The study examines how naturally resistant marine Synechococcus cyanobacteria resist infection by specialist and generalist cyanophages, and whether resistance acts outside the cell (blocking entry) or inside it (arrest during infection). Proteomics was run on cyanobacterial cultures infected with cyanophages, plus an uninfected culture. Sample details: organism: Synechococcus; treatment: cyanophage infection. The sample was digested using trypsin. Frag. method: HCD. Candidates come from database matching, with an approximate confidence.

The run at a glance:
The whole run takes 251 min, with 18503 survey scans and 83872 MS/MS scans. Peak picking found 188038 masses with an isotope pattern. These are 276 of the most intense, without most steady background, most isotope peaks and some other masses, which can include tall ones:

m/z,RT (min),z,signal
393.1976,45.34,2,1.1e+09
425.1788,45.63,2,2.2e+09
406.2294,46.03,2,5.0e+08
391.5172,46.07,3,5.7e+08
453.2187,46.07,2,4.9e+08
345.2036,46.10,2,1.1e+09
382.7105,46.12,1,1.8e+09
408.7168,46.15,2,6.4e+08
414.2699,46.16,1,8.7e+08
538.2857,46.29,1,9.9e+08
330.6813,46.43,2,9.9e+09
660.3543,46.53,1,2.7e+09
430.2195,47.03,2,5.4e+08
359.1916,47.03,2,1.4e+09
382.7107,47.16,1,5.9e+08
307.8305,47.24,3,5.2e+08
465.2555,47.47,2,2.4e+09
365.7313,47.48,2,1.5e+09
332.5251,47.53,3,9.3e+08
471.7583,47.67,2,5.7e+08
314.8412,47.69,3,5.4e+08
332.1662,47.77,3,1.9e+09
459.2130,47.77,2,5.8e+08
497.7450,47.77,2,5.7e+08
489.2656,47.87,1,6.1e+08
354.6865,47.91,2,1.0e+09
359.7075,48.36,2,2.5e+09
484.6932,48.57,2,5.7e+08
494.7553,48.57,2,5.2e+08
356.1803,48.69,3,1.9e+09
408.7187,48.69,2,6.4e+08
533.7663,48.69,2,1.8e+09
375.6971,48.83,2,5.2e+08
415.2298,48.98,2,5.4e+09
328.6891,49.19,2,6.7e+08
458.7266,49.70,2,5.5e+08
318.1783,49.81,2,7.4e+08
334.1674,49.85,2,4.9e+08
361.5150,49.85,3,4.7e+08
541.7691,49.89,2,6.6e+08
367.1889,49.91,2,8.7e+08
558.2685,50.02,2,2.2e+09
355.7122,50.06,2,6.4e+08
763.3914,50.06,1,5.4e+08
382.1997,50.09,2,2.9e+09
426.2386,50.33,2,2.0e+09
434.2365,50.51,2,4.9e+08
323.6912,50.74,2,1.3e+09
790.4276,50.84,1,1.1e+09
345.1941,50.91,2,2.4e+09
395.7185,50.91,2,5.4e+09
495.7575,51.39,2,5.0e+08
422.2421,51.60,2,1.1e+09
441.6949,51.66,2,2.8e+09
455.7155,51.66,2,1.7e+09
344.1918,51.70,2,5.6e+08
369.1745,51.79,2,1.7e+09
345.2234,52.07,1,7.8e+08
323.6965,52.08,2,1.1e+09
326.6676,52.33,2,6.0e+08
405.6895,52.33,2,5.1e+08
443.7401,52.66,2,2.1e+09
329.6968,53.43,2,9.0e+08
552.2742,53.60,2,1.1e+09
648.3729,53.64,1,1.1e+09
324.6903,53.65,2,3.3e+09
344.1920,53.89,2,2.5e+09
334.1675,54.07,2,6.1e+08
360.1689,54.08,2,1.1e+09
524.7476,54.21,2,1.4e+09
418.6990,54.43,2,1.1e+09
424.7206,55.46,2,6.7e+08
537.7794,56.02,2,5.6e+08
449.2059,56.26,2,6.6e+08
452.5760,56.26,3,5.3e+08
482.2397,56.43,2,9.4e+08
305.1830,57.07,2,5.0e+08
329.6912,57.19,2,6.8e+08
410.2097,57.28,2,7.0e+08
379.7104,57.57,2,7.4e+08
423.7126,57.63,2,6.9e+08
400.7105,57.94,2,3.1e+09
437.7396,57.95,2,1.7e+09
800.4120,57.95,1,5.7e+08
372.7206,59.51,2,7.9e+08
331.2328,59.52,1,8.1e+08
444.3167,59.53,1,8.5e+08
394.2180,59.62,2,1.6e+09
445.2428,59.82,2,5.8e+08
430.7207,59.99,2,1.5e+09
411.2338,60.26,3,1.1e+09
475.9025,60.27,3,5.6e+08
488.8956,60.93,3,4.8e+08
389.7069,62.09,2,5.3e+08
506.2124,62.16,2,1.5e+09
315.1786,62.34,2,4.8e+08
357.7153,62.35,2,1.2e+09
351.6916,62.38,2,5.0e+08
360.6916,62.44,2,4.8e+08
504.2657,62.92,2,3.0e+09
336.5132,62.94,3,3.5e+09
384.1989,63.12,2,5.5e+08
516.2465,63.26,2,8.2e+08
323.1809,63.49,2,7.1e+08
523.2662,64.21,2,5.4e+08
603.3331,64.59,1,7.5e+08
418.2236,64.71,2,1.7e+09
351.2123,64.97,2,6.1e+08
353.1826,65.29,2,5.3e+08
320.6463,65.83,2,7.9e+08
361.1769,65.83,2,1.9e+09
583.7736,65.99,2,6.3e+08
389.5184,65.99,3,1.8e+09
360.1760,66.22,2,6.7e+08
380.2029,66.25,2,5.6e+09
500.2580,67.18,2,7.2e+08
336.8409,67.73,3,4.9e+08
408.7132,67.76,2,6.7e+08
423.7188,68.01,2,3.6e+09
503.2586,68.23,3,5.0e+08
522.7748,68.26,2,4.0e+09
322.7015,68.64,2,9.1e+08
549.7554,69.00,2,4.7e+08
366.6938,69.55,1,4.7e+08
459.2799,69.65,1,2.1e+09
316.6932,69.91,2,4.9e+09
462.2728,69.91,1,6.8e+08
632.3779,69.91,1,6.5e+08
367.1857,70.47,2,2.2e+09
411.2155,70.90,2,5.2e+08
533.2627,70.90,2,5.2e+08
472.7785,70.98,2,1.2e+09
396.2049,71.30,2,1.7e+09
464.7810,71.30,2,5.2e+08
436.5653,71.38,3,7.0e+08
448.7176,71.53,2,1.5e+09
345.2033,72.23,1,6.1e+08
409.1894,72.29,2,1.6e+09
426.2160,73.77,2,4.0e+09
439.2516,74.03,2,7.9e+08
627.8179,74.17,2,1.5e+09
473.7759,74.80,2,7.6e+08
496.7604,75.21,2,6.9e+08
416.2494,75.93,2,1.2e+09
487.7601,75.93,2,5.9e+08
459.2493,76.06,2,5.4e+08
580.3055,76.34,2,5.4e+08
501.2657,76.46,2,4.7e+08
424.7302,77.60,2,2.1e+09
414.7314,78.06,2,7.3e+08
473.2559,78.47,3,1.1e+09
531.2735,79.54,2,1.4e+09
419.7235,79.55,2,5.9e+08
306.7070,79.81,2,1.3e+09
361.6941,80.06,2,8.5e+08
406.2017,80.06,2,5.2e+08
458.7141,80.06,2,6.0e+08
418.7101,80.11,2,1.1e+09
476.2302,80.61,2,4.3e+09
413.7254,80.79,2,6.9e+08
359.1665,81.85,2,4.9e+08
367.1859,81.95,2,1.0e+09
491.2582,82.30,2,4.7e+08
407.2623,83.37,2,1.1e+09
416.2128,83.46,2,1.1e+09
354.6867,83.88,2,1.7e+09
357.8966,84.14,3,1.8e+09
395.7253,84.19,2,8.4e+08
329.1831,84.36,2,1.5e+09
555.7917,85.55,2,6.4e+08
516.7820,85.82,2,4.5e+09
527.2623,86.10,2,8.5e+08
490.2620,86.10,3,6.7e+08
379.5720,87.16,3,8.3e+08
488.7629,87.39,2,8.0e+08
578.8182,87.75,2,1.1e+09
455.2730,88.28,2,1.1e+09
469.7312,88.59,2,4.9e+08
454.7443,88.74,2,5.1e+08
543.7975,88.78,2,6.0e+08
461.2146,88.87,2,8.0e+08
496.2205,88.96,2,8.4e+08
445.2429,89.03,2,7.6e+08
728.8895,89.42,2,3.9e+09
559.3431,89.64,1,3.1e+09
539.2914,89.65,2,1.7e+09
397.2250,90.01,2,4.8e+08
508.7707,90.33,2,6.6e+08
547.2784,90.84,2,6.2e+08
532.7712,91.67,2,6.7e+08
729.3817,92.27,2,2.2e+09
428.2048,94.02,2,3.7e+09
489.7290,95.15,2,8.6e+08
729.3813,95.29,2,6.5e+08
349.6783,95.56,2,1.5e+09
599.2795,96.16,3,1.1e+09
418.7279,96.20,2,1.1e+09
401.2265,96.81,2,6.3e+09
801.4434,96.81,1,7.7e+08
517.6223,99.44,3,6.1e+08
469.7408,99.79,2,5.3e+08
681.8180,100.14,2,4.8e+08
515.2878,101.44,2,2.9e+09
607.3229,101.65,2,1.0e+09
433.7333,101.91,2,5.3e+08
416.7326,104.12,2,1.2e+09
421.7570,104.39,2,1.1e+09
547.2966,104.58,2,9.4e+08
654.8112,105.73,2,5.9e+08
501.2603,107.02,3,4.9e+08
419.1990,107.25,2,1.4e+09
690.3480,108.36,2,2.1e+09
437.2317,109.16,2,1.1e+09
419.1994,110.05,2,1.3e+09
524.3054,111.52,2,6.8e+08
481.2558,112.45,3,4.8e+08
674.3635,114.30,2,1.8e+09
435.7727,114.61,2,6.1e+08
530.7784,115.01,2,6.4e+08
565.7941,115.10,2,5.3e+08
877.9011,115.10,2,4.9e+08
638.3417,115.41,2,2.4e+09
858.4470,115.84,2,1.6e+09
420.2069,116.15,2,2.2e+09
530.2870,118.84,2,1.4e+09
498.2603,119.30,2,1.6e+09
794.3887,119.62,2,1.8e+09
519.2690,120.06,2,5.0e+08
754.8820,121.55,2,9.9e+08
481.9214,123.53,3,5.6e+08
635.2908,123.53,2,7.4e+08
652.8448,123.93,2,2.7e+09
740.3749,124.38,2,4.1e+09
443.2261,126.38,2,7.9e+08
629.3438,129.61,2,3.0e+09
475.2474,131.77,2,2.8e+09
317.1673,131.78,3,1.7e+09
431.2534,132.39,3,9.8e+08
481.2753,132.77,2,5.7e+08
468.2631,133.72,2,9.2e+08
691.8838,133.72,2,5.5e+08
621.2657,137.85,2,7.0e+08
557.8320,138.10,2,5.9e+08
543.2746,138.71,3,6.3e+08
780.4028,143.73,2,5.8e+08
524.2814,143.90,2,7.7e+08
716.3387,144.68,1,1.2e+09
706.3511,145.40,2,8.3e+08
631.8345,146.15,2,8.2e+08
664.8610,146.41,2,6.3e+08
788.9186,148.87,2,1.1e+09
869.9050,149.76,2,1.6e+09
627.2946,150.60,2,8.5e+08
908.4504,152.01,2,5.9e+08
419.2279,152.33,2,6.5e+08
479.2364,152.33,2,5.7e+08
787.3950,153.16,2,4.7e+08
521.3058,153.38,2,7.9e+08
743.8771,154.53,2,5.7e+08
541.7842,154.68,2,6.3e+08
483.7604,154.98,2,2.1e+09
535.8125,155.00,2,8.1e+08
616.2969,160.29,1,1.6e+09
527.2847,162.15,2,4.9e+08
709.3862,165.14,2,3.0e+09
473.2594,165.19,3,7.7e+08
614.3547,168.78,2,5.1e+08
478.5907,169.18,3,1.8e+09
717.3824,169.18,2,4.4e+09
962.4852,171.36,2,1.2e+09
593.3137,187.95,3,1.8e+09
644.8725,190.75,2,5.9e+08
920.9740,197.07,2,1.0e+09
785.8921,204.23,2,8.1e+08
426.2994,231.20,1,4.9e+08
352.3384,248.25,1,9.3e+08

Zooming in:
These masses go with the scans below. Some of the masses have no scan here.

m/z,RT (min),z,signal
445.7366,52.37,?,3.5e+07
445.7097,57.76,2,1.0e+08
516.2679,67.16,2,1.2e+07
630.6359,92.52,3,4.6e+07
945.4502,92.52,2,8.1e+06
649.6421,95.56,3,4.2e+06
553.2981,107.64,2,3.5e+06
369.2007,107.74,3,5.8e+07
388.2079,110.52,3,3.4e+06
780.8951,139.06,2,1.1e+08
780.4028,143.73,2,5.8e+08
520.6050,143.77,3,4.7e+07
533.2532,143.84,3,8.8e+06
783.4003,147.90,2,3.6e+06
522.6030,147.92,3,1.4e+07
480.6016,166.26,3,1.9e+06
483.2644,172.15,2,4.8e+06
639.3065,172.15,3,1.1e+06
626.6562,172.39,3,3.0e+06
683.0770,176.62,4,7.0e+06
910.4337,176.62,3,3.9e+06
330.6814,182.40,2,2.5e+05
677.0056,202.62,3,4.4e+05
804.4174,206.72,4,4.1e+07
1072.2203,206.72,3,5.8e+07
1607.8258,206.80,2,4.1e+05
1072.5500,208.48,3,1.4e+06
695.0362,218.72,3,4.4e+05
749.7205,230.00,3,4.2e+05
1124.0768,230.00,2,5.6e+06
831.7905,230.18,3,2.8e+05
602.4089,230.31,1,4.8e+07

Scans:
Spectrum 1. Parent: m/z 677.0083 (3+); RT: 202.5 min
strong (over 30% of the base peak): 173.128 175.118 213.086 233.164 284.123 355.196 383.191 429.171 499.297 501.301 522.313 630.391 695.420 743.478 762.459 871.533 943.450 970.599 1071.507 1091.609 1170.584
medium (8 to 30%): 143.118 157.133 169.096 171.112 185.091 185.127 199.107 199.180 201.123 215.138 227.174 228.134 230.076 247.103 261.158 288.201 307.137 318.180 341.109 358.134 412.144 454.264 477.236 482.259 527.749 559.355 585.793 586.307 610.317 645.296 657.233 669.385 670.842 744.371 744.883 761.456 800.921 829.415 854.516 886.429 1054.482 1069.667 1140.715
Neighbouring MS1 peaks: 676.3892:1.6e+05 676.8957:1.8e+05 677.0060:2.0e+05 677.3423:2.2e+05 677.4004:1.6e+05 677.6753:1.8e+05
Ions assigned: [(175.118, "y_1"), (230.076, "b_2"), (288.201, "y_2"), (318.180, "LFG internal"), (341.109, "b_3-NH3"), (358.134, "b_3"), (412.144, "b_4-NH3"), (429.171, "b_4"), (522.313, "y_4"), (527.749, "y_9-NH3++"), (585.793, "y_10++"), (669.385, "y_5"), (670.842, "y_12++"), (744.371, "y_13++"), (800.921, "y_14++"), (829.415, "y_6"), (886.429, "y_7"), (943.450, "y_8"), (1054.482, "y_9-NH3"), (1071.507, "y_9"), (1170.584, "y_10")]
Candidates, best first: {"DNQALFGIVQGGC[Carbamidomethyl]FPHLR": "99%"}

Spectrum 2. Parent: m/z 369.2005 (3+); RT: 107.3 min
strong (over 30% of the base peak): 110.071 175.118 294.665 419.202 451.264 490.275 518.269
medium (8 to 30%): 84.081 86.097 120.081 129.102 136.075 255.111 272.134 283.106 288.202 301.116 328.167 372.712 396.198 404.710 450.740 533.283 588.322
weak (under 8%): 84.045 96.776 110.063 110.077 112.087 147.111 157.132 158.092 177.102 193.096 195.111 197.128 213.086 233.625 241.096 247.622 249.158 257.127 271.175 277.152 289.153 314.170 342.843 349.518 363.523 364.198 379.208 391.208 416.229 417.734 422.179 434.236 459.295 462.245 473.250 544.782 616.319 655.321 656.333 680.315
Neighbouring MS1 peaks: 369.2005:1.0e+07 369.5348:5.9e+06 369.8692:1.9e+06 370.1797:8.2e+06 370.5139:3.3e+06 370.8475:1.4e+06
Ions assigned: [(86.097, "L/I immonium"), (110.071, "H immonium"), (112.087, "R-NH3 immonium"), (120.081, "F immonium"), (136.075, "Y immonium"), (158.092, "y_1-NH3"), (175.118, "y_1"), (249.158, "YL-CO internal"), (271.175, "y_2-NH3"), (272.134, "b_2"), (277.152, "YL internal"), (288.202, "y_2"), (294.665, "y_4++"), (328.167, "b_5++"), (363.523, "p-NH3+++"), (391.208, "a_3"), (417.734, "y_6++"), (419.202, "b_3"), (434.236, "y_3-NH3"), (451.264, "y_3"), (490.275, "a_4"), (518.269, "b_4"), (588.322, "y_4")]
Candidates, best first: {"RDFVHYLR": "99%"}

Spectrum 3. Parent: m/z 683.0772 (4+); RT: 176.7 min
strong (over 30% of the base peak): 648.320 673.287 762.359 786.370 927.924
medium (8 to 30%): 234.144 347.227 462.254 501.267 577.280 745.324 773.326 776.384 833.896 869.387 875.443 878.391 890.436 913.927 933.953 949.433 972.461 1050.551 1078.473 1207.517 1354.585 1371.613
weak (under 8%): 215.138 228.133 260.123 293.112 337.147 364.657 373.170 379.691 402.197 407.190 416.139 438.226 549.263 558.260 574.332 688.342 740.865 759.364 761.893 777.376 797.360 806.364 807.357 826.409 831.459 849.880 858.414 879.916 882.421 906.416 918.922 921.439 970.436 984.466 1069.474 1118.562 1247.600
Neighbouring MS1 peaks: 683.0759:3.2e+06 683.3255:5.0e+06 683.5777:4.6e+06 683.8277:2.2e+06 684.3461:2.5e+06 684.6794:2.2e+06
Ions assigned: [(228.133, "IN internal"), (234.144, "y_2"), (293.112, "YE internal"), (337.147, "b_6++"), (347.227, "y_3"), (373.170, "y_7-NH3++"), (402.197, "KESG internal"), (416.139, "EGND internal"), (438.226, "y_8++"), (462.254, "y_4"), (558.260, "b_5"), (577.280, "y_5"), (648.320, "y_6"), (673.287, "b_6"), (761.893, "y_14++"), (762.359, "y_7"), (786.370, "b_7"), (797.360, "b_13-H2O++"), (806.364, "b_13++"), (826.409, "y_15++"), (849.880, "b_14++"), (858.414, "y_8-NH3"), (869.387, "b_15-H2O++"), (875.443, "y_8"), (878.391, "b_15++"), (882.421, "y_16-NH3++"), (918.922, "b_16-H2O++"), (921.439, "a_8"), (927.924, "b_16++"), (949.433, "b_8"), (972.461, "y_17++"), (984.466, "b_17++"), (1078.473, "b_9"), (1118.562, "y_11"), (1207.517, "b_10"), (1247.600, "y_12"), (1354.585, "b_11")]
Candidates, best first: {"TREGNDLYEEFKESGVINADDLSK": "99%"}

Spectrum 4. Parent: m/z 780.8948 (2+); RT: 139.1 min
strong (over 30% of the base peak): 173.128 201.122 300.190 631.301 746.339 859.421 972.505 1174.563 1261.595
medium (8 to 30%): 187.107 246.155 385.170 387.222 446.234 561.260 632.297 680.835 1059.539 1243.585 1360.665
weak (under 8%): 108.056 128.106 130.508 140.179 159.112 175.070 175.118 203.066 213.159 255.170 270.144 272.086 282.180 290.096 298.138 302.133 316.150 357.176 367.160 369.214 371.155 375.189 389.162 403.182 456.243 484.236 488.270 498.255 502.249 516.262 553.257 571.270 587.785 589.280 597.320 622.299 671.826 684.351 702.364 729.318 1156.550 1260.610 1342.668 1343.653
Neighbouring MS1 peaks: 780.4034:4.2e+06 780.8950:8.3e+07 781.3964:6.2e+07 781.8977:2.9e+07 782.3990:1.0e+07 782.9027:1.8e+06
Ions assigned: [(159.112, "VS-CO internal"), (173.128, "a_2"), (175.070, "SN[Deamidated]-CO internal"), (175.118, "y_1"), (187.107, "VS internal"), (201.122, "b_2"), (203.066, "SN[Deamidated] internal"), (213.159, "IV internal"), (246.155, "y_2"), (272.086, "SN[Deamidated]S-H2O internal"), (282.180, "b_3-H2O"), (290.096, "SN[Deamidated]S internal"), (298.138, "N[Deamidated]SI-H2O internal"), (300.190, "b_3"), (302.133, "VSN[Deamidated] internal"), (316.150, "N[Deamidated]SI internal"), (369.214, "b_4-H2O"), (387.222, "b_4"), (389.162, "VSN[Deamidated]S internal"), (403.182, "SN[Deamidated]SI internal"), (446.234, "y_4"), (484.236, "b_5-H2O"), (502.249, "b_5"), (561.260, "y_5"), (571.270, "b_6-H2O"), (587.785, "y_11++"), (589.280, "b_6"), (622.299, "y_12-H2O++"), (631.301, "y_12++"), (632.297, "y_6"), (671.826, "y_13-H2O++"), (680.835, "y_13++"), (684.351, "b_7-H2O"), (702.364, "b_7"), (729.318, "y_7-NH3"), (746.339, "y_7"), (859.421, "y_8"), (972.505, "y_9"), (1059.539, "y_10"), (1156.550, "y_11-H2O"), (1174.563, "y_11"), (1243.585, "y_12-H2O"), (1261.595, "y_12"), (1360.665, "y_13")]
Candidates, best first: {"SIVSN[Deamidated]SIINADAEAR": "99%"}

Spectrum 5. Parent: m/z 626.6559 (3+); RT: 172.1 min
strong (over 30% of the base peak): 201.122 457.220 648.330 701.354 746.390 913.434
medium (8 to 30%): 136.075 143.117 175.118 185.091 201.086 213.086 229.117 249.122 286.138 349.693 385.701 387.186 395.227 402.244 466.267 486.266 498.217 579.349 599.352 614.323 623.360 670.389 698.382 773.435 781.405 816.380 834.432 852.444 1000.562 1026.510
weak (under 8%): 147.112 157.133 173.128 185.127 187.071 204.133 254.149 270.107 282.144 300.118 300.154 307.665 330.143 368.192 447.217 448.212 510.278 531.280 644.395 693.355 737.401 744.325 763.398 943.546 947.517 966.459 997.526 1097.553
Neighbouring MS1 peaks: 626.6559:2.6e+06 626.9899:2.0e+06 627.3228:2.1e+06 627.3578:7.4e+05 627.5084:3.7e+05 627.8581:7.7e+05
Ions assigned: [(157.133, "LA-CO internal"), (175.118, "y_1"), (185.091, "PS internal"), (185.127, "LA internal"), (201.122, "a_2"), (213.086, "PD internal"), (229.117, "b_2"), (282.144, "PPS internal"), (286.138, "b_3"), (300.118, "PDS internal"), (307.665, "y_5++"), (387.186, "b_4"), (395.227, "PPSL internal"), (402.244, "y_3"), (448.212, "y_8-H2O++"), (457.220, "y_8++"), (466.267, "PPSLA internal"), (579.349, "PPSLAL internal"), (614.323, "y_5"), (701.354, "y_6"), (746.390, "y_14++"), (763.398, "b_8-H2O"), (781.405, "b_8"), (816.380, "y_7"), (834.432, "b_9-H2O"), (852.444, "b_9"), (913.434, "y_8"), (947.517, "b_10-H2O"), (1026.510, "y_9"), (1097.553, "y_10")]
Candidates, best first: {"DLGTPPSLALPDSPDQVR": "99%"}

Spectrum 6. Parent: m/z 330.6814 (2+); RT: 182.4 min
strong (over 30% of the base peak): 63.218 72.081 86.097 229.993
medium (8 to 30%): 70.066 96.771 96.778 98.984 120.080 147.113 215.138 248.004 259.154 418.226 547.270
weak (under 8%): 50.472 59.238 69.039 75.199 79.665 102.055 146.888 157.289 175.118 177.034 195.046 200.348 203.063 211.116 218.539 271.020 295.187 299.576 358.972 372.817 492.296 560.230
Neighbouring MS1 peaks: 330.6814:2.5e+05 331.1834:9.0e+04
Ions assigned: nothing assigned
Candidates, best first: no peptide assigned

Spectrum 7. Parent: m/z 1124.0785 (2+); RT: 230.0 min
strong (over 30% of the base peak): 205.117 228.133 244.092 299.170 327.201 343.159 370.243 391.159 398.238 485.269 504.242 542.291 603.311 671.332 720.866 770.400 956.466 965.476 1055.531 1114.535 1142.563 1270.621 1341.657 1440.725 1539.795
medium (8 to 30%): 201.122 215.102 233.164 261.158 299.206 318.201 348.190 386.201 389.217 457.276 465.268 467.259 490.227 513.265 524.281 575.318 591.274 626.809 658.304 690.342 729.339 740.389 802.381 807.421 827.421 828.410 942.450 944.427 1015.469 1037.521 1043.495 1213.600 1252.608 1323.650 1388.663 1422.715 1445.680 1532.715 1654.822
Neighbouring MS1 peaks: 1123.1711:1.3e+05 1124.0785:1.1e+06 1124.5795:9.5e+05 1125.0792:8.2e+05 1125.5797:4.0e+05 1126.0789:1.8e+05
Ions assigned: [(201.122, "LS internal"), (205.117, "y_2"), (215.102, "VD internal"), (228.133, "b_3"), (233.164, "FL-CO internal"), (244.092, "DQ internal"), (261.158, "FL internal"), (299.170, "QAV internal"), (299.206, "a_4"), (318.201, "y_3"), (327.201, "b_4"), (343.159, "VDQ internal"), (348.190, "FLS internal"), (370.243, "a_5"), (386.201, "SQAV internal"), (389.217, "QFL internal"), (391.159, "DQF internal"), (398.238, "b_5"), (457.276, "a_6"), (465.268, "y_4"), (467.259, "b_6-H2O"), (485.269, "b_6"), (490.227, "VDQF internal"), (504.242, "DQFL internal"), (524.281, "b_7-H2O"), (542.291, "b_7"), (575.318, "y_5-H2O"), (690.342, "y_6-H2O"), (740.389, "b_9"), (807.421, "y_7"), (827.421, "b_10"), (942.450, "b_11"), (1037.521, "b_12-H2O"), (1055.531, "b_12"), (1142.563, "b_13"), (1252.608, "b_14-H2O"), (1270.621, "b_14"), (1323.650, "b_15-H2O"), (1341.657, "b_15"), (1422.715, "b_16-H2O"), (1440.725, "b_16"), (1539.795, "b_17"), (1654.822, "b_18")]
Candidates, best first: {"GGIVASGPTSDLSQAVVDQFLSV": "99%"}

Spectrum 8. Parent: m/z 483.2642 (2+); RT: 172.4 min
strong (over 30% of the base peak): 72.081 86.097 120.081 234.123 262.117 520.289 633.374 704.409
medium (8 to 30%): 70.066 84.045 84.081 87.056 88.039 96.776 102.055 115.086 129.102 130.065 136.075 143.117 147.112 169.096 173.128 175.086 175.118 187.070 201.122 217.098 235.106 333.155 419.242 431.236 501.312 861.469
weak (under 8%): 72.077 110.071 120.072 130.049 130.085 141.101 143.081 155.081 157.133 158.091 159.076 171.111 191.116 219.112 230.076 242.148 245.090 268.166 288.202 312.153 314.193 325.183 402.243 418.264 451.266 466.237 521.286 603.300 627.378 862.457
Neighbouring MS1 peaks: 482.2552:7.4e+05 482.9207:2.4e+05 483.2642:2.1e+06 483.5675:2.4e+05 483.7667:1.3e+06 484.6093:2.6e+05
Ions assigned: [(86.097, "L/I immonium"), (87.056, "a_1"), (120.081, "F immonium"), (158.091, "y_1-NH3"), (175.118, "y_1"), (191.116, "FA-CO internal"), (219.112, "FA internal"), (234.123, "a_2"), (245.090, "b_2-NH3"), (262.117, "b_2"), (288.202, "y_2"), (333.155, "b_3"), (419.242, "y_3"), (520.289, "y_4"), (633.374, "y_5"), (704.409, "y_6")]
Candidates, best first: {"NFALTMLR": "99%"}

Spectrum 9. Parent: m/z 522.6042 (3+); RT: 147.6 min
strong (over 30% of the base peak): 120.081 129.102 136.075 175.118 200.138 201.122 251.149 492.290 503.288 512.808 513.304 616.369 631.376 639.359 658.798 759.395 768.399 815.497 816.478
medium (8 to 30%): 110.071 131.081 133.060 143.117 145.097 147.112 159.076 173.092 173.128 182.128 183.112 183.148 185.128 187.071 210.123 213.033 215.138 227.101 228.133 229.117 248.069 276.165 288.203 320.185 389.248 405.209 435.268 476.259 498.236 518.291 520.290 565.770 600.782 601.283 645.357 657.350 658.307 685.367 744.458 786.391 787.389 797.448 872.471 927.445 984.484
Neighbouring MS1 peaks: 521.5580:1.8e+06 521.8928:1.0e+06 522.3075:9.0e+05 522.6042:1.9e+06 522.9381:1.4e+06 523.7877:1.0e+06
Ions assigned: [(120.081, "F immonium"), (175.118, "y_1"), (288.203, "y_2"), (320.185, "y_5++"), (435.268, "y_3"), (492.290, "y_4"), (639.359, "y_5"), (768.399, "y_6"), (927.445, "b_8"), (984.484, "y_8")]
Candidates, best first: {"VKEPQSEEFGFLR": "98%"}

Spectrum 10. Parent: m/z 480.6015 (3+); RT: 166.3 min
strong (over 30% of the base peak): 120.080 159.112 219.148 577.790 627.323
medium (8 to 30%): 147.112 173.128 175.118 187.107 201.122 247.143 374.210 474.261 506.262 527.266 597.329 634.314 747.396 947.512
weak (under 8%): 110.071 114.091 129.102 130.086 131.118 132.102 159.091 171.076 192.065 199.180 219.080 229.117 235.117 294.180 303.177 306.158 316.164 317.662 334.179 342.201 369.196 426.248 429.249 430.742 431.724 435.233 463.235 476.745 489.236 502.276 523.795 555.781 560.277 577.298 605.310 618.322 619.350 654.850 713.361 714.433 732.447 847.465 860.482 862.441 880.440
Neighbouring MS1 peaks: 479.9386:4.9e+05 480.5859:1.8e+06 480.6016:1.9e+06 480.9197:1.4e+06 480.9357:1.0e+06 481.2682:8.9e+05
Ions assigned: [(110.071, "H immonium"), (120.080, "F immonium"), (159.112, "VS-CO internal"), (173.128, "SL-CO internal"), (175.118, "y_1"), (187.107, "VS internal"), (201.122, "SL internal"), (219.148, "a_2"), (247.143, "b_2"), (317.662, "y_6++"), (369.196, "y_3"), (430.742, "y_8++"), (474.261, "y_9++"), (489.236, "y_4-NH3"), (506.262, "y_4"), (523.795, "y_10++"), (577.298, "y_5"), (597.329, "y_11++"), (634.314, "y_6"), (747.396, "y_7"), (860.482, "y_8"), (947.512, "y_9")]
Candidates, best first: {"FVFVSLLGAHGHR": "99%"}

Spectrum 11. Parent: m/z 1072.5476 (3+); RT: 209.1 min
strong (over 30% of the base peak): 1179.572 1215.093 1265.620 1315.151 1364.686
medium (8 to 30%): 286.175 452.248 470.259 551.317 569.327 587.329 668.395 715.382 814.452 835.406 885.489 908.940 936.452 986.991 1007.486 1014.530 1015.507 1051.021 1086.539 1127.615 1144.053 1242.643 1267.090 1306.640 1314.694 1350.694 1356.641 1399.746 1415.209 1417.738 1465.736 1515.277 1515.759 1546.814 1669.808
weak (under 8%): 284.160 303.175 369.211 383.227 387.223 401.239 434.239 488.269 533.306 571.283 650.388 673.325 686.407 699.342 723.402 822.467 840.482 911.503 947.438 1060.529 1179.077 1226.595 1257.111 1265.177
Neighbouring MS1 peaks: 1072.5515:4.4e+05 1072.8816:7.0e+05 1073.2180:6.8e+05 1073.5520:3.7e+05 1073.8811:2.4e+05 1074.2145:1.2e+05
Ions assigned: [(286.175, "b_3"), (303.175, "y_2"), (369.211, "b_4-H2O"), (387.223, "b_4"), (401.239, "VVTT internal"), (470.259, "b_5-H2O"), (488.269, "b_5"), (569.327, "b_6-H2O"), (587.329, "b_6"), (668.395, "b_7-H2O"), (686.407, "b_7"), (715.382, "y_6"), (814.452, "y_7"), (835.406, "y_15++"), (840.482, "b_9-H2O"), (885.489, "y_8"), (908.940, "y_16++"), (911.503, "b_10-H2O"), (986.991, "y_17++"), (1014.530, "y_9"), (1015.507, "y_18++"), (1051.021, "y_19++"), (1086.539, "y_20++"), (1127.615, "y_10"), (1144.053, "y_21++"), (1179.572, "y_22++"), (1215.093, "y_23++"), (1242.643, "y_11"), (1257.111, "y_24-NH3++"), (1265.620, "y_24++"), (1306.640, "b_26-NH3++"), (1315.151, "b_26++"), (1364.686, "y_26++"), (1399.746, "b_15"), (1415.209, "y_27++"), (1465.736, "y_28++"), (1515.277, "y_29++"), (1546.814, "b_16"), (1669.808, "y_15")]
Candidates, best first: {"SVVTTVVTAADAAGRFPSQN[Deamidated]DLEAVQGNIQR": "85%", "SVVTTVVTAADAAGRFPSQ[Deamidated]NDLEAVQGNIQR": "15%"}
Positional isomers that this scan does not fully resolve.

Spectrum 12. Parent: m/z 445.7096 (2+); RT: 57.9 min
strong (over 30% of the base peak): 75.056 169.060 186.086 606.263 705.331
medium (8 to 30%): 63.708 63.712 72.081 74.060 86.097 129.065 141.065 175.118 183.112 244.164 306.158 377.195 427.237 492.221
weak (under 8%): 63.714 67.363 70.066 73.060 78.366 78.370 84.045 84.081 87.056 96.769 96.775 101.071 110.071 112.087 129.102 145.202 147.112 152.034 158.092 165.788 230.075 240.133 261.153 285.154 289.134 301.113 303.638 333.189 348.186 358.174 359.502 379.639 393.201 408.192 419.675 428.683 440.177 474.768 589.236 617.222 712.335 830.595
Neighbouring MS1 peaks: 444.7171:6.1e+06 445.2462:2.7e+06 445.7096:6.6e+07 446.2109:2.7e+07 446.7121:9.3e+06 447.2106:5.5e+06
Ions assigned: [(72.081, "V immonium"), (84.045, "Q-NH3 immonium"), (87.056, "N immonium"), (101.071, "Q immonium"), (112.087, "R-NH3 immonium"), (158.092, "a_2"), (169.060, "b_2-NH3"), (175.118, "y_1"), (186.086, "b_2"), (230.075, "ND internal"), (285.154, "b_3"), (289.134, "y_2-NH3"), (301.113, "NDA internal"), (303.638, "y_5++"), (306.158, "y_2"), (377.195, "y_3"), (408.192, "y_7-H2O++"), (492.221, "y_4"), (589.236, "y_5-NH3"), (606.263, "y_5"), (705.331, "y_6")]
Candidates, best first: {"GQVNDAMR": "99%"}

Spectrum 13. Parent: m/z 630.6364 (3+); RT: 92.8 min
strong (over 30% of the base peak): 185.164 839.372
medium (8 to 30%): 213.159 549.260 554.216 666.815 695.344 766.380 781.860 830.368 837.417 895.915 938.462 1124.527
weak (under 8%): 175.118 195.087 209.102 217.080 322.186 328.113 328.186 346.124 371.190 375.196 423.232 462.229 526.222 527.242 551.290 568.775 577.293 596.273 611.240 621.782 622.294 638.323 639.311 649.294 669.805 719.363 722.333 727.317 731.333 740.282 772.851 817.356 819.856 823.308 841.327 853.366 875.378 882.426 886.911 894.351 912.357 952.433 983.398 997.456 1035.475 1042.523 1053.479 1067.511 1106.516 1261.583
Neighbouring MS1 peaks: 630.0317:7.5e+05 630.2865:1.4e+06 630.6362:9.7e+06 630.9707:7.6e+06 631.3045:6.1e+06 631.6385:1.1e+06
Ions assigned: [(175.118, "y_1"), (185.164, "a_2"), (195.087, "HG internal"), (209.102, "AH internal"), (213.159, "b_2"), (217.080, "DT internal"), (322.186, "y_2"), (328.113, "DTE-H2O internal"), (328.186, "b_3"), (346.124, "DTE internal"), (423.232, "y_3"), (527.242, "b_10++"), (551.290, "y_4"), (622.294, "y_12-H2O++"), (638.323, "y_5"), (666.815, "y_13++"), (695.344, "y_6"), (722.333, "y_14-H2O++"), (731.333, "y_14++"), (772.851, "y_15-H2O++"), (781.860, "y_15++"), (830.368, "y_16-H2O++"), (837.417, "y_8"), (839.372, "y_16++"), (886.911, "y_17-H2O++"), (895.915, "y_17++"), (938.462, "y_9"), (952.433, "b_9"), (1035.475, "b_10-H2O"), (1053.479, "b_10"), (1067.511, "y_10"), (1106.516, "b_11-H2O"), (1124.527, "b_11"), (1261.583, "y_12")]
Candidates, best first: {"VIDTEAHGETAAGSQTFR": "99%"}

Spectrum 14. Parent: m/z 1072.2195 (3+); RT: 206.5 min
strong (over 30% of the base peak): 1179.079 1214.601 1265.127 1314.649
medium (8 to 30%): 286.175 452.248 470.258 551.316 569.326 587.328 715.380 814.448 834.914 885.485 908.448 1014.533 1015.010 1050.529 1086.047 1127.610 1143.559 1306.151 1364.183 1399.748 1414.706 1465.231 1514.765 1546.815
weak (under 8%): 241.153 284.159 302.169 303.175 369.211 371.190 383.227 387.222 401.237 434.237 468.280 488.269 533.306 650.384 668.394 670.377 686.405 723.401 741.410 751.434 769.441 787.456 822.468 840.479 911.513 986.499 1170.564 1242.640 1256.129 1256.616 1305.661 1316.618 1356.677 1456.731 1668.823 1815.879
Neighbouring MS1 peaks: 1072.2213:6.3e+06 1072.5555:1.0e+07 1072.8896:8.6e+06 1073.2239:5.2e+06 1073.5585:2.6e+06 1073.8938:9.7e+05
Against scan 11, the neutral mass is about 0.98 Da lighter. Shared peaks include scan 11's b_16, y_2, y_6, y_7, y_8, y_9, y_10 and y_11. Shifted by that mass, divided by the ion's charge: scan 11's b_26++ to 1314.649, y_15 to 1668.823, y_15++ to 834.914, y_16++ to 908.448, y_17++ to 986.499.
Ions assigned: [(284.159, "VTT-H2O internal"), (286.175, "b_3"), (302.169, "VTT internal"), (303.175, "y_2"), (369.211, "b_4-H2O"), (387.222, "b_4"), (401.237, "VVTT internal"), (470.258, "b_5-H2O"), (488.269, "b_5"), (569.326, "b_6-H2O"), (668.394, "b_7-H2O"), (686.405, "b_7"), (715.380, "y_6"), (769.441, "b_8-H2O"), (787.456, "b_8"), (814.448, "y_7"), (834.914, "y_15++"), (840.479, "b_9-H2O"), (885.485, "y_8"), (908.448, "y_16++"), (911.513, "b_10-H2O"), (986.499, "y_17++"), (1014.533, "y_9"), (1015.010, "y_18++"), (1050.529, "y_19++"), (1086.047, "y_20++"), (1127.610, "y_10"), (1143.559, "y_21++"), (1170.564, "y_22-NH3++"), (1179.079, "y_22++"), (1214.601, "y_23++"), (1242.640, "y_11"), (1256.616, "y_24-NH3++"), (1265.127, "y_24++"), (1305.661, "b_26-H2O++"), (1306.151, "b_26-NH3++"), (1314.649, "b_26++"), (1356.677, "y_12"), (1364.183, "y_26++"), (1399.748, "b_15"), (1414.706, "y_27++"), (1456.731, "b_29++"), (1465.231, "y_28++"), (1514.765, "y_29++"), (1546.815, "b_16"), (1668.823, "y_15"), (1815.879, "y_16")]
Candidates, best first: {"SVVTTVVTAADAAGRFPSQNDLEAVQGNIQR": "99%"}

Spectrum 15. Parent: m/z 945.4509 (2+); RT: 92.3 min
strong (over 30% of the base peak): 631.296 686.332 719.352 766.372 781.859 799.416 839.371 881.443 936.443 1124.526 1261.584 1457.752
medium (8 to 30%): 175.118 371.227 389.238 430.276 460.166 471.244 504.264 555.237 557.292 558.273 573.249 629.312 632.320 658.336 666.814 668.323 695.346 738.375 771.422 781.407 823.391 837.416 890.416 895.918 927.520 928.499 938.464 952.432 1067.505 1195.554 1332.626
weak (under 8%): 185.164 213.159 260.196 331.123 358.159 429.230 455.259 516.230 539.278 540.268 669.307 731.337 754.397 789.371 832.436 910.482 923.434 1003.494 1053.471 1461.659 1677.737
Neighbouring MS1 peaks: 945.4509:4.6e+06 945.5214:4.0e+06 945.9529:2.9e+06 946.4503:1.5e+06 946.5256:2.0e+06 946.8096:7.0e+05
The same neutral mass as scan 13, at another charge. The peaks in common include scan 13's y_9, y_10, y_12, y_13++, y_14++, y_15++, y_16++ and y_17++.
Ions assigned: [(175.118, "y_1"), (185.164, "a_2"), (213.159, "b_2"), (429.230, "b_4"), (540.268, "b_5-H2O"), (558.273, "b_5"), (629.312, "b_6"), (631.296, "y_12++"), (666.814, "y_13++"), (695.346, "y_6"), (731.337, "y_14++"), (738.375, "a_7"), (766.372, "b_7"), (781.859, "y_15++"), (823.391, "b_8"), (837.416, "y_8"), (839.371, "y_16++"), (895.918, "y_17++"), (936.443, "p-H2O++"), (938.464, "y_9"), (952.432, "b_9"), (1053.471, "b_10"), (1067.505, "y_10"), (1124.526, "b_11"), (1195.554, "b_12"), (1261.584, "y_12"), (1332.626, "y_13"), (1461.659, "y_14"), (1677.737, "y_16")]
Candidates, best first: {"VIDTEAHGETAAGSQTFR": "99%"}

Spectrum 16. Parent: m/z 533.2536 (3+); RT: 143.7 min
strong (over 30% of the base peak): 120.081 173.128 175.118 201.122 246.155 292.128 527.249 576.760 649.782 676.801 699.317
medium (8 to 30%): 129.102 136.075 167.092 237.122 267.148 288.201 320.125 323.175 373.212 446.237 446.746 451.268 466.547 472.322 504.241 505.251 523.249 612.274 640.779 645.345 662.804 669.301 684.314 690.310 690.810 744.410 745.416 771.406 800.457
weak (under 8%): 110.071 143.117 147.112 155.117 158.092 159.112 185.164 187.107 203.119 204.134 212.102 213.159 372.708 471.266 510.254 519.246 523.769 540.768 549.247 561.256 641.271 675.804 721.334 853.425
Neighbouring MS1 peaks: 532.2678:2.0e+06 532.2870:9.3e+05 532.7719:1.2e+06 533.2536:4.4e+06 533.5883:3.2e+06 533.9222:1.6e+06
Ions assigned: [(158.092, "y_1-NH3"), (159.112, "VS-CO internal"), (173.128, "a_2"), (175.118, "y_1"), (185.164, "IV-CO internal"), (187.107, "VS internal"), (201.122, "b_2"), (213.159, "IV internal"), (246.155, "y_2"), (446.237, "y_4"), (466.547, "y_13+++"), (504.241, "y_14+++"), (527.249, "p-H2O+++"), (549.247, "y_10++"), (640.779, "y_12-H2O++"), (641.271, "y_12-NH3++"), (649.782, "y_12++"), (690.310, "y_13-H2O++"), (690.810, "y_13-NH3++"), (699.317, "y_13++")]
Candidates, best first: {"SIVSNSIINADAEAR + a calcium ion in place of two protons (+37.947 Da) (site open)": "35%"}

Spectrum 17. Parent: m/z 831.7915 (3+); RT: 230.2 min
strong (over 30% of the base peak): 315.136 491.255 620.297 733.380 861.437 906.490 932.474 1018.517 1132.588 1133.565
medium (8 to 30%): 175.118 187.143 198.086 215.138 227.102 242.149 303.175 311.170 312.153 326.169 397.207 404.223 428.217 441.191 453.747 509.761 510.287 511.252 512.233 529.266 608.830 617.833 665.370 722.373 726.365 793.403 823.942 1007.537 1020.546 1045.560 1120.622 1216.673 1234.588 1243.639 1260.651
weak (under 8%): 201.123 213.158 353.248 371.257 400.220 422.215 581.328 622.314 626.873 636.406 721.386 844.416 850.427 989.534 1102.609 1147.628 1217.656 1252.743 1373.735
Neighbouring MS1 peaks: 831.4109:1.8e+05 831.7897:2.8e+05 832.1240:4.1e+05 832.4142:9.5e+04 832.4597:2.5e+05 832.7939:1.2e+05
Ions assigned: [(175.118, "y_1"), (187.143, "a_2"), (201.123, "SI internal"), (215.138, "b_2"), (227.102, "PE internal"), (242.149, "LQ internal"), (303.175, "y_2"), (326.169, "PEV internal"), (397.207, "DAPL internal"), (400.220, "QSIA internal"), (404.223, "y_3"), (422.215, "y_7-H2O++"), (491.255, "y_4"), (512.233, "PEVDA internal"), (620.297, "y_5"), (622.314, "y_11-NH3++"), (636.406, "PLALLQ internal"), (726.365, "b_7"), (733.380, "y_6"), (844.416, "y_7-NH3"), (861.437, "y_7"), (932.474, "y_8"), (989.534, "b_10-H2O"), (1007.537, "b_10"), (1045.560, "y_9"), (1102.609, "b_11-H2O"), (1120.622, "b_11"), (1132.588, "y_10"), (1260.651, "y_11"), (1373.735, "y_12")]
Candidates, best first: {"LTPEVDAPLALLQSIAQLESTQR": "99%"}

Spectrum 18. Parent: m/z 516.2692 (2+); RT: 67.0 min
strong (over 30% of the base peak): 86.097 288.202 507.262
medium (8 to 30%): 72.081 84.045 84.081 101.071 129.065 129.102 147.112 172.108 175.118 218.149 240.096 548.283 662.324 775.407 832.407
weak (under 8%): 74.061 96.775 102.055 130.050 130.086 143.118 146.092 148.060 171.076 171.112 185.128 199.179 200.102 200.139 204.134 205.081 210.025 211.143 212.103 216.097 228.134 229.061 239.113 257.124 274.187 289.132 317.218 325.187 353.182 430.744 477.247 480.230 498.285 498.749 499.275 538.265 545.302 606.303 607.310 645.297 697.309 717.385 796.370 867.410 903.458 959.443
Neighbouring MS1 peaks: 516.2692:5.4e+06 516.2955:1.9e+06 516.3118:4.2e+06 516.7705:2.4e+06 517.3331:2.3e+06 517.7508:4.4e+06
Ions assigned: [(72.081, "V immonium"), (84.045, "Q-NH3 immonium"), (84.081, "K-NH3 immonium"), (86.097, "L/I immonium"), (101.071, "a_1"), (129.102, "y_1-H2O"), (130.086, "y_1-NH3"), (143.118, "VA-CO internal"), (147.112, "y_1"), (171.112, "VA internal"), (200.139, "y_2-H2O"), (218.149, "y_2"), (228.134, "LN internal"), (239.113, "b_2-H2O"), (240.096, "b_2-NH3"), (257.124, "b_2"), (317.218, "y_3"), (353.182, "b_3-NH3"), (477.247, "y_4"), (507.262, "p-H2O++"), (538.265, "b_5-NH3"), (548.283, "y_5"), (645.297, "y_6-NH3"), (662.324, "y_6"), (697.309, "b_6-H2O"), (775.407, "y_7"), (796.370, "b_7-H2O"), (867.410, "b_8-H2O"), (903.458, "y_8")]
Candidates, best first: {"QQLNAC[Carbamidomethyl]VAK": "99%"}

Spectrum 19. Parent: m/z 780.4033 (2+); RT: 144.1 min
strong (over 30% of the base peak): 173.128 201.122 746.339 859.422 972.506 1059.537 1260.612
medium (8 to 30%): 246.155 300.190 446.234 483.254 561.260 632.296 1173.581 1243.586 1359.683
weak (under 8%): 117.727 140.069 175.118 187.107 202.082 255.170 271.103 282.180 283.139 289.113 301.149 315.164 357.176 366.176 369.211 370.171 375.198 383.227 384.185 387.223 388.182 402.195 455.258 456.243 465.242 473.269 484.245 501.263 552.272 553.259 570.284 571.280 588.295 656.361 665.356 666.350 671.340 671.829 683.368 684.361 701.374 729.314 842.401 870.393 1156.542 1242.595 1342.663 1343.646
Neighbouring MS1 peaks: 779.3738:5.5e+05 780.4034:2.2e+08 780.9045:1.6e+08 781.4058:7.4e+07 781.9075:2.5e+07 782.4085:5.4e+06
Compared with scan 4, the neutral mass is about 0.98 Da lighter. Shared peaks include that scan's y_2, y_4, y_5, y_6, y_7, y_8, y_9 and y_10. Moved by the same mass: that scan's b_5 to 501.263, b_6 to 588.295, b_7 to 701.374, y_11 to 1173.581, y_12 to 1260.612.
Ions assigned: [(173.128, "a_2"), (175.118, "y_1"), (187.107, "VS internal"), (201.122, "b_2"), (202.082, "SN internal"), (246.155, "y_2"), (271.103, "SNS-H2O internal"), (282.180, "b_3-H2O"), (283.139, "VSN-H2O internal"), (289.113, "SNS internal"), (300.190, "b_3"), (301.149, "VSN internal"), (315.164, "NSI internal"), (369.211, "b_4-H2O"), (375.198, "y_3"), (387.223, "b_4"), (388.182, "VSNS internal"), (402.195, "SNSI internal"), (446.234, "y_4"), (473.269, "a_5"), (483.254, "b_5-H2O"), (501.263, "b_5"), (561.260, "y_5"), (570.284, "b_6-H2O"), (588.295, "b_6"), (632.296, "y_6"), (671.340, "y_13-H2O++"), (671.829, "y_13-NH3++"), (683.368, "b_7-H2O"), (701.374, "b_7"), (729.314, "y_7-NH3"), (746.339, "y_7"), (842.401, "y_8-NH3"), (859.422, "y_8"), (972.506, "y_9"), (1059.537, "y_10"), (1173.581, "y_11"), (1242.595, "y_12-H2O"), (1243.586, "y_12-NH3"), (1260.612, "y_12"), (1342.663, "y_13-NH3"), (1359.683, "y_13")]
Candidates, best first: {"SIVSNSIINADAEAR": "99%"}

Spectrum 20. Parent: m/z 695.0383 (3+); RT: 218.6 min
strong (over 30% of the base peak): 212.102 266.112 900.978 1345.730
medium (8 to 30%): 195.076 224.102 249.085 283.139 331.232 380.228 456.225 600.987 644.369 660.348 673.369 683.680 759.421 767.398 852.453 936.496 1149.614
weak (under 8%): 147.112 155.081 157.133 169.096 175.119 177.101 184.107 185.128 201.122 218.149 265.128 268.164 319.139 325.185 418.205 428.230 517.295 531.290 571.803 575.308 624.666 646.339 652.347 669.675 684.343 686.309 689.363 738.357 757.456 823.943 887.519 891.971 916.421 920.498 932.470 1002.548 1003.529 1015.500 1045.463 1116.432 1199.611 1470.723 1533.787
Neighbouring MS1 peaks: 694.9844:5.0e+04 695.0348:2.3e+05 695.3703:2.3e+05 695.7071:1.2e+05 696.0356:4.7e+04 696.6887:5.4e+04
Ions assigned: [(147.112, "y_1"), (155.081, "PG internal"), (157.133, "LA-CO internal"), (169.096, "PA internal"), (184.107, "a_2"), (185.128, "LA internal"), (195.076, "b_2-NH3"), (201.122, "y_2-NH3"), (212.102, "b_2"), (218.149, "y_2"), (265.128, "b_3-H2O"), (266.112, "b_3-NH3"), (268.164, "PGL internal"), (283.139, "b_3"), (325.185, "PGLG internal"), (331.232, "y_3"), (456.225, "PGLGM internal"), (517.295, "y_5"), (575.308, "y_10++"), (600.987, "y_17+++"), (624.666, "y_18+++"), (646.339, "y_6"), (673.369, "y_12++"), (738.357, "b_8"), (759.421, "y_7"), (767.398, "y_14++"), (823.943, "y_15++"), (852.453, "y_16++"), (887.519, "y_8"), (891.971, "y_17-H2O++"), (900.978, "y_17++"), (936.496, "y_18++"), (1002.548, "y_9"), (1149.614, "y_10"), (1345.730, "y_12"), (1533.787, "y_14")]
Candidates, best first: {"NPAPGLGMPVFDKLEADLAK": "90%"}

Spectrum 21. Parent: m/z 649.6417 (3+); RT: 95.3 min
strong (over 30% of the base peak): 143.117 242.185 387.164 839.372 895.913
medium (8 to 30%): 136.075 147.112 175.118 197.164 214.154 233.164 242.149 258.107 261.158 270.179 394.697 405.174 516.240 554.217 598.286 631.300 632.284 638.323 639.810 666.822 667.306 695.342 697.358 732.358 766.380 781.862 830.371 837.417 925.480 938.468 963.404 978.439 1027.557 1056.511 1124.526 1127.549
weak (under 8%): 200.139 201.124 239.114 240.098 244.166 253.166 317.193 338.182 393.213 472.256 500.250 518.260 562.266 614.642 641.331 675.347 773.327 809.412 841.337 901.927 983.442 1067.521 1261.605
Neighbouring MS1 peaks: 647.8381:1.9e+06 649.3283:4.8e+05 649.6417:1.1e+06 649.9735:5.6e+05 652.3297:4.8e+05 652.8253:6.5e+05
Relative to scan 13, this peptide measures about 57.02 Da heavier. The peaks in common include that scan's y_8, y_9, y_10, y_12, y_13++, y_15++, y_16++ and y_17++. Shifted by that mass: scan 13's b_2 to 270.179.
Ions assigned: [(175.118, "y_1"), (242.185, "a_2"), (270.179, "b_2"), (631.300, "y_12++"), (638.323, "y_5"), (666.822, "y_13++"), (695.342, "y_6"), (766.380, "y_7"), (781.862, "y_15++"), (830.371, "y_16-H2O++"), (837.417, "y_8"), (839.372, "y_16++"), (895.913, "y_17++"), (938.468, "y_9"), (1067.521, "y_10"), (1124.526, "y_11"), (1261.605, "y_12")]
Candidates, best first: {"[Carbamidomethyl]-VIDTEAHGETAAGSQTFR": "80%"}

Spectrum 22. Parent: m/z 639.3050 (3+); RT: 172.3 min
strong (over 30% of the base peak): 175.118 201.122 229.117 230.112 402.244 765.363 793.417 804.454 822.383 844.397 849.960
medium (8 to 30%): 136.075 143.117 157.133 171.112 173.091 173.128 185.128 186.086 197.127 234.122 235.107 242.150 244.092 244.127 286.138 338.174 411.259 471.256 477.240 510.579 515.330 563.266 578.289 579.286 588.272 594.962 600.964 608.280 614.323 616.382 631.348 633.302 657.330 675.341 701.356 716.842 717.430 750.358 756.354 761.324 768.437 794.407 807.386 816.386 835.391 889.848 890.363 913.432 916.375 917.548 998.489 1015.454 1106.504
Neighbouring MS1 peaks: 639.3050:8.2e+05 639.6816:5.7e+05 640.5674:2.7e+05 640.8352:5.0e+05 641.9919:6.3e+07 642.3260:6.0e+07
Ions assigned: nothing assigned
Candidates, best first: none found

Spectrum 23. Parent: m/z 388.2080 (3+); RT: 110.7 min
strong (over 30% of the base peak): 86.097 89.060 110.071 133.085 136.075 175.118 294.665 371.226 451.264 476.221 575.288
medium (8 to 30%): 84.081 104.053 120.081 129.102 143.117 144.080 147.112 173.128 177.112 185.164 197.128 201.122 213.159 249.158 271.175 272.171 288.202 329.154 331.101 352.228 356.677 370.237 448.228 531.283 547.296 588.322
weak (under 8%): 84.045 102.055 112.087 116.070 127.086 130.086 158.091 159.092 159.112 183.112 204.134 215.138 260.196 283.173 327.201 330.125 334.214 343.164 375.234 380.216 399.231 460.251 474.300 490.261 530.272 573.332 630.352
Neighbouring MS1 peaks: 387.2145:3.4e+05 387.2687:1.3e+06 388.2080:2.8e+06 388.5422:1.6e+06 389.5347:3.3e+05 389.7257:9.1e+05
Against scan 2, the neutral mass is about 57.02 Da heavier. The peaks in common include scan 2's y_1, y_2, y_3, y_4 and y_4++. Moved by the same mass, divided by the ion's charge: scan 2's b_2 to 329.154, b_3 to 476.221, b_4 to 575.288, b_5++ to 356.677.
Ions assigned: [(86.097, "L/I immonium"), (110.071, "H immonium"), (112.087, "R-NH3 immonium"), (120.081, "F immonium"), (136.075, "Y immonium"), (158.091, "y_1-NH3"), (175.118, "y_1"), (271.175, "y_2-NH3"), (288.202, "y_2"), (294.665, "y_4++"), (329.154, "b_2"), (356.677, "b_5++"), (448.228, "a_3"), (451.264, "y_3"), (476.221, "b_3"), (547.296, "a_4"), (575.288, "b_4"), (588.322, "y_4")]
Candidates, best first: {"[Carbamidomethyl]-RDFVHYLR": "55%", "RD[Carbamidomethyl]FVHYLR": "20%"}
Positional isomers that this scan does not fully resolve.

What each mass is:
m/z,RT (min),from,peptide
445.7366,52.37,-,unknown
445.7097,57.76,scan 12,GQVNDAMR
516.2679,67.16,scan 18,QQLNAC[Carbamidomethyl]VAK
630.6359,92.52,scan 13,VIDTEAHGETAAGSQTFR
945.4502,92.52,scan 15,VIDTEAHGETAAGSQTFR
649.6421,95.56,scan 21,[Carbamidomethyl]-VIDTEAHGETAAGSQTFR (uncertain)
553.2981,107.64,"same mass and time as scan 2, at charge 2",RDFVHYLR
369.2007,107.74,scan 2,RDFVHYLR
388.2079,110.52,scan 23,[Carbamidomethyl]-RDFVHYLR (uncertain)
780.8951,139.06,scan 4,SIVSN[Deamidated]SIINADAEAR
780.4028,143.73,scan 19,SIVSNSIINADAEAR
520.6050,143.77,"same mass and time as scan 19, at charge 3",SIVSNSIINADAEAR
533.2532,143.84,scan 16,SIVSNSIINADAEAR with a calcium ion in place of two protons (+37.947 Da); the site is not settled (only a guess)
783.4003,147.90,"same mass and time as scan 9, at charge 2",VKEPQSEEFGFLR
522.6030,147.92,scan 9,VKEPQSEEFGFLR
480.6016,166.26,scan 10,FVFVSLLGAHGHR
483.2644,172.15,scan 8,NFALTMLR
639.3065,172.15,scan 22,unknown
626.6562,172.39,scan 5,DLGTPPSLALPDSPDQVR
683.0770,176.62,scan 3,TREGNDLYEEFKESGVINADDLSK
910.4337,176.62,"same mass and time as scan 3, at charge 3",TREGNDLYEEFKESGVINADDLSK
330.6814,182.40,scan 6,unknown
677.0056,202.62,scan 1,DNQALFGIVQGGC[Carbamidomethyl]FPHLR
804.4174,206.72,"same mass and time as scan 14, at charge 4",SVVTTVVTAADAAGRFPSQNDLEAVQGNIQR
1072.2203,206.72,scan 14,SVVTTVVTAADAAGRFPSQNDLEAVQGNIQR
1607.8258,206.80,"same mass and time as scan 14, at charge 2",SVVTTVVTAADAAGRFPSQNDLEAVQGNIQR
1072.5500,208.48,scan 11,SVVTTVVTAADAAGRFPSQN[Deamidated]DLEAVQGNIQR (site uncertain)
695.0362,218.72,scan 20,NPAPGLGMPVFDKLEADLAK
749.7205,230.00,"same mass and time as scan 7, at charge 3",GGIVASGPTSDLSQAVVDQFLSV
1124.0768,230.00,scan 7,GGIVASGPTSDLSQAVVDQFLSV
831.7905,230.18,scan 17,LTPEVDAPLALLQSIAQLESTQR
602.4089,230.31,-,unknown